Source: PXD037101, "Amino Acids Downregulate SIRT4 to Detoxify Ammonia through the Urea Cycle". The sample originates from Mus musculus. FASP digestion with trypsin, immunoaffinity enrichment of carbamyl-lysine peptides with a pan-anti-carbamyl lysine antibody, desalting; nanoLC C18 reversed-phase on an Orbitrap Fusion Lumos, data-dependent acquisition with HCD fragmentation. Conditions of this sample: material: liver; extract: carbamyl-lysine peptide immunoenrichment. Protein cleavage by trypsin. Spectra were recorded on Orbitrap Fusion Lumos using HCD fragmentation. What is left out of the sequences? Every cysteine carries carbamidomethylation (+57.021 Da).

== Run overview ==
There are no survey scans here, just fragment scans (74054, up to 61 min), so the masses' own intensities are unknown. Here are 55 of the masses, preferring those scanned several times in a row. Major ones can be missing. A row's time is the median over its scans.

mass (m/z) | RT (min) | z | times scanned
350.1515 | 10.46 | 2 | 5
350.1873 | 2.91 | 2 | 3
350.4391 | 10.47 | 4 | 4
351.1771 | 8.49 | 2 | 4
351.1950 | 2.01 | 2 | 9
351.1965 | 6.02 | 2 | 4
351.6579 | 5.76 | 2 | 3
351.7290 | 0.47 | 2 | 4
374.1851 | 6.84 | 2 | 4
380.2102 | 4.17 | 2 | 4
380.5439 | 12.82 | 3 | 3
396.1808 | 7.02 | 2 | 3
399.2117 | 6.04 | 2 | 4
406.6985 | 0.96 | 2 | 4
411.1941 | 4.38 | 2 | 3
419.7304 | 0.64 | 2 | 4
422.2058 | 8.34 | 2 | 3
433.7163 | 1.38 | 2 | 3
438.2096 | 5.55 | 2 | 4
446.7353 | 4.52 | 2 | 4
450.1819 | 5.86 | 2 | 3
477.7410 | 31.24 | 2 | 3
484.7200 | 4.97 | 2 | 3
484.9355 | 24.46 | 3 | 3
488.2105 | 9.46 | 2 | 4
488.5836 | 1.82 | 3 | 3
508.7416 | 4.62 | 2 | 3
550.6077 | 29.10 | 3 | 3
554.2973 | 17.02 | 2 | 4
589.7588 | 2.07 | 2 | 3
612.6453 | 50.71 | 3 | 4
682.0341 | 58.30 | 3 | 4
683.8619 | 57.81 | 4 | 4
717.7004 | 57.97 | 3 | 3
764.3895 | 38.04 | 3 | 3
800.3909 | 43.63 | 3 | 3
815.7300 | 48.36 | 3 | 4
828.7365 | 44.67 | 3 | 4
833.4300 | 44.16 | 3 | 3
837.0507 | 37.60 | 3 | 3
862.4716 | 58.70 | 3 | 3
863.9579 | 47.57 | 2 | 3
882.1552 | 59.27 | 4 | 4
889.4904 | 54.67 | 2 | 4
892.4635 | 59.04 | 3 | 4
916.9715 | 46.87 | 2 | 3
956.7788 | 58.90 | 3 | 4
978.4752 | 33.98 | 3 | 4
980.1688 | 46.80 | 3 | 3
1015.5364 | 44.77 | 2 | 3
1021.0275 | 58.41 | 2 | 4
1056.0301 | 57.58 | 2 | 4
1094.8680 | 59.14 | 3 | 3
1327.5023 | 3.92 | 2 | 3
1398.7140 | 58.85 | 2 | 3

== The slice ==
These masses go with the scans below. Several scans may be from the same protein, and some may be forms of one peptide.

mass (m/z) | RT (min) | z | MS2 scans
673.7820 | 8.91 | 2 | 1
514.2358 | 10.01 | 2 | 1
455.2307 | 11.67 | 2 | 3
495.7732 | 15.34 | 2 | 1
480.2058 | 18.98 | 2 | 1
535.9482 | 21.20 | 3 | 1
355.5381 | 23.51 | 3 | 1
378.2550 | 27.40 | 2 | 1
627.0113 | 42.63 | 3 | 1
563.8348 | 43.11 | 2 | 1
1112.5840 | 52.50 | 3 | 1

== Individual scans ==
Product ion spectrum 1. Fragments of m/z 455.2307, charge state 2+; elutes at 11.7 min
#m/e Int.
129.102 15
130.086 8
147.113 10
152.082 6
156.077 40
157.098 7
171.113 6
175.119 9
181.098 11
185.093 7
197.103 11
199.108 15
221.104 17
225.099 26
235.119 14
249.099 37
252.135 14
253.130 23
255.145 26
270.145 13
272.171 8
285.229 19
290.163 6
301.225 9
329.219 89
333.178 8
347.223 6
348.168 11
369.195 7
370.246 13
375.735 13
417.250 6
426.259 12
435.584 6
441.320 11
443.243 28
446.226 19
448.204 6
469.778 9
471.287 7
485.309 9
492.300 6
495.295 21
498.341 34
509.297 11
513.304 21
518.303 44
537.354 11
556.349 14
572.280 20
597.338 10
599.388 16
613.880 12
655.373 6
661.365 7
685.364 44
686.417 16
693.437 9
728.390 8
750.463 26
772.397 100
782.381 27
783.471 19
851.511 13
Matched peaks:
175.119 → y1 +R
272.171 → y2 +P
572.280 → y5 +EGN
685.364 → y6 +L
772.397 → y7 +S
225.099 → b2 +HS
255.145 → y2-NH3
197.103 → a2
446.226 → precursor-H2O(2+)
Best candidate: HSLEGNPR [0.99]
Source protein: Cationic amino acid transporter 2 (Slc7a2, P18581)

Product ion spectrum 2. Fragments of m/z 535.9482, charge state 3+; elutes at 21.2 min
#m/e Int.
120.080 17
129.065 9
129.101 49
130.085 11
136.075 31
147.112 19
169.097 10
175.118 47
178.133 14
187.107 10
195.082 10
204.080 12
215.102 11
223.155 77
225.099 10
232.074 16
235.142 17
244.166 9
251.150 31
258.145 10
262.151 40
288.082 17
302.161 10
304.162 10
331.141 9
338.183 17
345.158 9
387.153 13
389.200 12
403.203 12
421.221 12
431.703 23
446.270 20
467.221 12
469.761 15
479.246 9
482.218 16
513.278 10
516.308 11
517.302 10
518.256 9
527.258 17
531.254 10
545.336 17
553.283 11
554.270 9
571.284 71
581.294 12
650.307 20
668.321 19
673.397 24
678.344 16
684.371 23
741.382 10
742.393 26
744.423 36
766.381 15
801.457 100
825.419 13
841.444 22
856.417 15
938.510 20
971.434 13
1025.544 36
Matched peaks:
175.118 → y1 +R
446.270 → y4 +SAL
545.336 → y5 +V
673.397 → y6 +Q
744.423 → y7 +A
801.457 → y8 +G
938.510 → y9 +H
469.761 → y9(2+)
1025.544 → y10 +S
513.278 → y10(2+)
678.344 → y13(2+) +CAV
251.150 → b2 +HI
482.218 → b4 +CA
581.294 → b5 +V
668.321 → b6 +S
431.703 → b8(2+) +HG
467.221 → b9(2+) +A
531.254 → b10(2+) +Q
650.307 → b6-H2O
223.155 → a2
129.065 → int. GA
169.097 → int. VS-H2O
187.107 → int. VS
204.080 → int. CA-CO
225.099 → int. SH
232.074 → int. CA
258.145 → int. AVS
331.141 → int. CAV
345.158 → int. ICA
Best candidate: HICAVSHGAQVSALR [0.99]
Source protein: 3'-5' exoribonuclease HELZ2 (Helz2, E9QAM5)

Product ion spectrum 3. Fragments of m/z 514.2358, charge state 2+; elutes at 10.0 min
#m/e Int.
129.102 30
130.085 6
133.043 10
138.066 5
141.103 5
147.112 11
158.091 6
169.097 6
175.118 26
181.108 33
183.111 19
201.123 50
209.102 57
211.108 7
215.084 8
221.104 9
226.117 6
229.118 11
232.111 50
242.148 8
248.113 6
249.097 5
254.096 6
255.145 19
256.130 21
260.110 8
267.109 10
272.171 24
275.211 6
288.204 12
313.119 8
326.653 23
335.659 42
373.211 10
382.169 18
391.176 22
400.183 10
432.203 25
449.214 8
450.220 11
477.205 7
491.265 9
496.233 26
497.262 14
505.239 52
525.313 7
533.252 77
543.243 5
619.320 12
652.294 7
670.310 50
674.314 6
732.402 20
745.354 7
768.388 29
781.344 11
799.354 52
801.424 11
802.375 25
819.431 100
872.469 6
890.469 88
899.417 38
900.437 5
Matched peaks:
175.118 → y1 +R
272.171 → y2 +P
432.203 → y3 +C
533.252 → y4 +T
670.310 → y5 +H
335.659 → y5(2+)
799.354 → y6 +E
400.183 → y6(2+)
229.118 → b2 +EV
248.113 → b4(2+) +EH
158.091 → y1-NH3
255.145 → y2-NH3
652.294 → y5-H2O
326.653 → y5-H2O(2+)
781.344 → y6-H2O
391.176 → y6-H2O(2+)
211.108 → b2-H2O
477.205 → b4-H2O
201.123 → a2
133.043 → imm(C(cam))
Best candidate: EVEHTCPR [0.99]
Source protein: 3'-5' exoribonuclease HELZ2 (Helz2, E9QAM5)
Apparently also in the isolation window: KPGAGEDTPR/2 at m/z 514.26, with y6 674.314, y7 745.354, y8 802.375, y9 899.417

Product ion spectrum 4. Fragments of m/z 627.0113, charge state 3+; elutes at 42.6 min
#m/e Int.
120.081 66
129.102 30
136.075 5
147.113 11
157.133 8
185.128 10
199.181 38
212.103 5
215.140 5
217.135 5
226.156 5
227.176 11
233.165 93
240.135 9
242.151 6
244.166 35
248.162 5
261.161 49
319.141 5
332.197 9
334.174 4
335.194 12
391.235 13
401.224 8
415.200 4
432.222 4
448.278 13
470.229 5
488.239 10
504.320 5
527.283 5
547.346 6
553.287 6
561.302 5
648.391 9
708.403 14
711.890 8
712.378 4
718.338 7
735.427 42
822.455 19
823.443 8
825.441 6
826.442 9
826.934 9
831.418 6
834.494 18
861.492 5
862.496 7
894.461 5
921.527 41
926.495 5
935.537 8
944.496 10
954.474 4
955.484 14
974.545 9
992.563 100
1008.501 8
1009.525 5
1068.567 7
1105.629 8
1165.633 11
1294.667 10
Matched peaks:
147.113 → y1 +K
244.166 → y2 +P
391.235 → y3 +F
504.320 → y4 +L
708.403 → y6 +GF
822.455 → y7 +N
935.537 → y8 +I
1165.633 → y10 +TE
1294.667 → y11 +E
711.890 → y12(2+) +K
826.934 → y14(2+) +TE
227.176 → b2 +II
944.496 → b8
129.102 → y1-H2O
226.156 → y2-H2O
926.495 → b8-H2O
199.181 → a2
319.141 → int. NGF
432.222 → int. INGF
488.239 → int. TEKE
120.081 → imm(F)
Best candidate: IITEKETEINGFLFPK [0.99]
Source protein: Sterol 26-hydroxylase, mitochondrial (Cyp27a1, Q9DBG1)
Apparently also in the isolation window: FLASVSTVLTSK/2 at m/z 626.86, with b2 261.161, b3 332.197, y3 335.194, y4 448.278, y5 547.346, y6 648.391, y7 735.427, y8 834.494, y9 921.527, y10 992.563

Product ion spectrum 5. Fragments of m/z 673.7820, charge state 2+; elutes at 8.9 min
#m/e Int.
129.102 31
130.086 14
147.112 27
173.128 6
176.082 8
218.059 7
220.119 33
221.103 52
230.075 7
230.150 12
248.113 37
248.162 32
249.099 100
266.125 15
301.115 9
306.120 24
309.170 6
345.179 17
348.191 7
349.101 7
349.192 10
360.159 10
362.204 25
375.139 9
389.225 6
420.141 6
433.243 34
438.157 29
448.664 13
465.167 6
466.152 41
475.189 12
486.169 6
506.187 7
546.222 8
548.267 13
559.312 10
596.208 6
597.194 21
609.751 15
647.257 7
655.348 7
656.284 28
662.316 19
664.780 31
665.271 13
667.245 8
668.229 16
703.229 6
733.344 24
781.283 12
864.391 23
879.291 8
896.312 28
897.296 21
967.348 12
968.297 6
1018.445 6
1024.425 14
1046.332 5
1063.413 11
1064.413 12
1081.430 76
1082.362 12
Matched peaks:
147.112 → y1 +K
248.162 → y2 +T
362.204 → y3 +N
433.243 → y4 +A
548.267 → y5 +D
662.316 → y6 +N
733.344 → y7 +A
864.391 → y8 +M
1024.425 → y9 +C
1081.430 → y10 +G
609.751 → y11(2+) +H
266.125 → b2 +QH
129.102 → y1-H2O
130.086 → y1-NH3
230.150 → y2-H2O
345.179 → y3-NH3
1063.413 → y10-H2O
1064.413 → y10-NH3
248.113 → b2-H2O
249.099 → b2-NH3
306.120 → b3-NH3
465.167 → b4-H2O
466.152 → b4-NH3
596.208 → b5-H2O
597.194 → b5-NH3
667.245 → b6-H2O
668.229 → b6-NH3
781.283 → b7-H2O
896.312 → b8-H2O
897.296 → b8-NH3
448.664 → b8-H2O(2+)
967.348 → b9-H2O
1082.362 → b10-NH3
664.780 → precursor-H2O(2+)
665.271 → precursor-NH3(2+)
218.059 → int. GC
301.115 → int. AND
349.101 → int. GCM
Best candidate: QHGCMANDANTK [0.99]
Source protein: ADP-ribosylation factor GTPase-activating protein 2 (Arfgap2, Q99K28)

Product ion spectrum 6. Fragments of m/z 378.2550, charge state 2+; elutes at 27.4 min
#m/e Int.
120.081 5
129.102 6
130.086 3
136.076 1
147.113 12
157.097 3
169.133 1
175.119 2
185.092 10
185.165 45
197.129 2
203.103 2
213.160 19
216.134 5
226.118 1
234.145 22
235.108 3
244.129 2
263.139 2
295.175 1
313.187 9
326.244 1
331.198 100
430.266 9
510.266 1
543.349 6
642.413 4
Matched peaks:
147.113 → y1 +K
234.145 → y2 +S
331.198 → y3 +P
430.266 → y4 +V
543.349 → y5 +L
642.413 → y6 +V
213.160 → b2 +IV
326.244 → b3 +L
129.102 → y1-H2O
130.086 → y1-NH3
216.134 → y2-H2O
313.187 → y3-H2O
185.165 → a2
157.097 → int. PS-CO
169.133 → int. VP-CO
185.092 → int. PS
197.129 → int. VP
Best candidate: IVLVPSK [0.99]
Source protein: Sterol 26-hydroxylase, mitochondrial (Cyp27a1, Q9DBG1) (or a close relative)

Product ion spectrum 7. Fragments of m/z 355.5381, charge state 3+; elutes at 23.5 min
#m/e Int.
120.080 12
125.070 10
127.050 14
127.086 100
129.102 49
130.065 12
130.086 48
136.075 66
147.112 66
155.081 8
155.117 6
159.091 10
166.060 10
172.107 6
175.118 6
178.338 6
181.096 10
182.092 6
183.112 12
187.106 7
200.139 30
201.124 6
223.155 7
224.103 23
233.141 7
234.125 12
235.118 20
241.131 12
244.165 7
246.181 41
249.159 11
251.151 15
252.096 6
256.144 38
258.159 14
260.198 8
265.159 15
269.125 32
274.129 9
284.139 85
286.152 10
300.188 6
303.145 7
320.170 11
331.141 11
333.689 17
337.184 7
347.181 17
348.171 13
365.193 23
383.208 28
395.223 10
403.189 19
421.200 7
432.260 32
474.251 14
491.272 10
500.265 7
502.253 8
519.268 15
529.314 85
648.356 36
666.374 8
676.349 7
Matched peaks: no assignments
Best candidate: unassigned

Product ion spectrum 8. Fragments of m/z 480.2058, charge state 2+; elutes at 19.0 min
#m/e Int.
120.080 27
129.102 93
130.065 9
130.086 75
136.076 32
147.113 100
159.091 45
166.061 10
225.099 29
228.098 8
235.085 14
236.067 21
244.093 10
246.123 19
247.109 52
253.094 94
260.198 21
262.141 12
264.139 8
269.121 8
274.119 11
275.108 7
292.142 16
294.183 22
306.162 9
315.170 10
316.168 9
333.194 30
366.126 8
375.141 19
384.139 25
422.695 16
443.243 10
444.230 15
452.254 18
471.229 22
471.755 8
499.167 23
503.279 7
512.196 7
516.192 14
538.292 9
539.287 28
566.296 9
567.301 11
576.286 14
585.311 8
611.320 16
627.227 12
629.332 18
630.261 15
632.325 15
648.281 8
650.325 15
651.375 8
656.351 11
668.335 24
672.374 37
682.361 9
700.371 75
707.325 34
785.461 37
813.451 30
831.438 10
Matched peaks:
147.113 → y1 +K
333.194 → y2 +W
576.286 → y4 +DQ
707.325 → y5 +M
422.695 → y6(2+) +H
253.094 → b2 +DH
384.139 → b3 +M
499.167 → b4 +D
627.227 → b5 +Q
129.102 → y1-H2O
130.086 → y1-NH3
316.168 → y2-NH3
443.243 → y3-H2O
444.230 → y3-NH3
235.085 → b2-H2O
366.126 → b3-H2O
225.099 → a2
512.196 → int. HMDQ
159.091 → imm(W)
Best candidate: DHMDQWK [0.99]
Source protein: Sterol 26-hydroxylase, mitochondrial (Cyp27a1, Q9DBG1)

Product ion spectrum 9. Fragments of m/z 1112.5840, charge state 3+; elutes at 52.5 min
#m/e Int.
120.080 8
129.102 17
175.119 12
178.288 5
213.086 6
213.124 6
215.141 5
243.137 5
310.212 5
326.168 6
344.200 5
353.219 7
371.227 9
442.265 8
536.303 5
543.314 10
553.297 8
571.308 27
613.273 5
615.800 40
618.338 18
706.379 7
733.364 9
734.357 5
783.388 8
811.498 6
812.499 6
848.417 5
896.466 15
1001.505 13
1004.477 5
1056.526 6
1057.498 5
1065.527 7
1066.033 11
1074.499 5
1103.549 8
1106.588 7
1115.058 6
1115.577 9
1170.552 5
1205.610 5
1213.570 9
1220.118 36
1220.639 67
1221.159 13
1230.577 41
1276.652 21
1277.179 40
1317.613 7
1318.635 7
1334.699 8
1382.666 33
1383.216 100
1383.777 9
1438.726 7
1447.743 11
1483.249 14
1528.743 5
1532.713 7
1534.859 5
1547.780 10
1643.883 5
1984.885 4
Matched peaks:
175.119 → y1 +R
618.338 → y6
733.364 → y7 +D
1004.477 → y9 +RD
1230.577 → y11 +PE
615.800 → y11(2+)
1001.505 → y18(2+)
1066.033 → y19(2+) +Q(deam)
1115.577 → y20(2+) +V
1220.639 → y22(2+) +PL
1277.179 → y23(2+) +L
1383.216 → y25(2+) +PD
1447.743 → y26(2+) +E
1483.249 → y27(2+) +A
1547.780 → y28(2+) +E
371.227 → b3 +KLE
442.265 → b4 +A
571.308 → b5 +E
783.388 → b7 +PD
896.466 → b8 +L
1106.588 → b10 +PL
1334.699 → b12 +VQ(deam)
1213.570 → y11-NH3
1057.498 → y19-NH3(2+)
1438.726 → y26-H2O(2+)
353.219 → b3-H2O
213.124 → b4-NH3(2+)
553.297 → b5-H2O
326.168 → b6-NH3(2+)
543.314 → a5
213.086 → int. PD
310.212 → int. PLV
536.303 → int. PDLPL
120.080 → imm(F)
Best candidate: KLEAEPDLPLVQ(deam)PVFITVDPERDDVAAMAR [0.85]; alternatively anything else [0.15]
Source protein: Protein SCO2 homolog, mitochondrial (Sco2, Q8VCL2)

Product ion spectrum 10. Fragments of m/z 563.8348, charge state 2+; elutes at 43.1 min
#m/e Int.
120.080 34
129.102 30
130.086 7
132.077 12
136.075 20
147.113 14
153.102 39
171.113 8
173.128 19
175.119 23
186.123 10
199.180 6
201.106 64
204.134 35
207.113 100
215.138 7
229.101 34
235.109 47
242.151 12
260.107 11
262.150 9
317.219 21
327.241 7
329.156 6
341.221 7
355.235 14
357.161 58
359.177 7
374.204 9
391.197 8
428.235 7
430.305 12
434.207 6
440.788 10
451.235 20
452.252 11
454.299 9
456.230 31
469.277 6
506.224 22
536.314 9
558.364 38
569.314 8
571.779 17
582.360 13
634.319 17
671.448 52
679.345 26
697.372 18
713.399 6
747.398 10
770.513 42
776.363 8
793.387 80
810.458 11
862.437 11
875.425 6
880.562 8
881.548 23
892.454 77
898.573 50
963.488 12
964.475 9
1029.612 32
Matched peaks:
147.113 → y1 +K
204.134 → y2 +G
317.219 → y3 +I
430.305 → y4 +L
558.364 → y6 +GA
671.448 → y7 +I
770.513 → y8 +V
898.573 → y9 +Q
1029.612 → y10 +M
229.101 → b2 +PM
357.161 → b3 +Q
456.230 → b4 +V
569.314 → b5 +I
697.372 → b7 +GA
810.458 → b8 +L
129.102 → y1-H2O
130.086 → y1-NH3
186.123 → y2-H2O
881.548 → y9-NH3
201.106 → a2
428.235 → a4
242.151 → int. IGA
341.221 → int. QVI
355.235 → int. IGAL
359.177 → int. MQV
Best candidate: PMQVIGALIGK [0.99]
Source protein: COP9 signalosome complex subunit 6 (Cops6, O88545)

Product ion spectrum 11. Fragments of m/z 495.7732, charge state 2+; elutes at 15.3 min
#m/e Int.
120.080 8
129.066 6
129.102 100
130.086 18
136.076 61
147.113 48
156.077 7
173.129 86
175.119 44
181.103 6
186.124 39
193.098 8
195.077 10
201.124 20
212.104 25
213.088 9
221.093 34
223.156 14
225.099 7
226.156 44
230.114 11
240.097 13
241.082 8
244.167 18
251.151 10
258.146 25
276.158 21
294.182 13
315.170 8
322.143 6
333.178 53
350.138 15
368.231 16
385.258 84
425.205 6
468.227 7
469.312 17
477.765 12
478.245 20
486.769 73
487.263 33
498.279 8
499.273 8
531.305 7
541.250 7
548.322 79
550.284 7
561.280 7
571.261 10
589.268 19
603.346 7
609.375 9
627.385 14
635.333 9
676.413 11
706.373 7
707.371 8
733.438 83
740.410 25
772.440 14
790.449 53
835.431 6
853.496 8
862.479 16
Matched peaks:
175.119 → y1 +R
385.258 → y3 +PI
548.322 → y4 +Y
676.413 → y5 +K
733.438 → y6 +G
862.479 → y7 +E
368.231 → y3-NH3
240.097 → b2-H2O
241.082 → b2-NH3
589.268 → b5-NH3
230.114 → a2
486.769 → precursor-H2O(2+)
487.263 → precursor-NH3(2+)
136.076 → imm(Y)
Best candidate: QEGKYPIR [0.99]
Source protein: Sterol 26-hydroxylase, mitochondrial (Cyp27a1, Q9DBG1)

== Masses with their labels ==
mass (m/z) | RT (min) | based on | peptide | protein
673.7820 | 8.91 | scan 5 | QHGCMANDANTK | Arfgap2
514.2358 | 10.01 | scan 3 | EVEHTCPR | Helz2
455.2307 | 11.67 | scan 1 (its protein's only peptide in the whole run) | HSLEGNPR | Slc7a2 (rests on one peptide)
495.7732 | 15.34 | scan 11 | QEGKYPIR | Cyp27a1
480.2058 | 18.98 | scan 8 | DHMDQWK | Cyp27a1
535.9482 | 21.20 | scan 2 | HICAVSHGAQVSALR | Helz2
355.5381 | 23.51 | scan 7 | unlabelled | -
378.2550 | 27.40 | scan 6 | IVLVPSK | Cyp27a1 (or a close relative)
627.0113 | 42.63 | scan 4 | IITEKETEINGFLFPK | Cyp27a1
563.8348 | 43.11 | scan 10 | PMQVIGALIGK | Cops6
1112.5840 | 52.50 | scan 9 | KLEAEPDLPLVQ(deam)PVFITVDPERDDVAAMAR | Sco2

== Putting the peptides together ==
- Scans 2 and 3: 2 peptides of 3'-5' exoribonuclease HELZ2 (Helz2, E9QAM5). These scans cover residues 50-57 and 1075-1089 of its 2947 residues.
- Scans 4, 6, 8 and 11: 4 peptides of Sterol 26-hydroxylase, mitochondrial (Cyp27a1, Q9DBG1). These scans cover residues 122-136, 408-423 and 517-523 of its 533 residues. 1 of the peptides could also come from a close relative.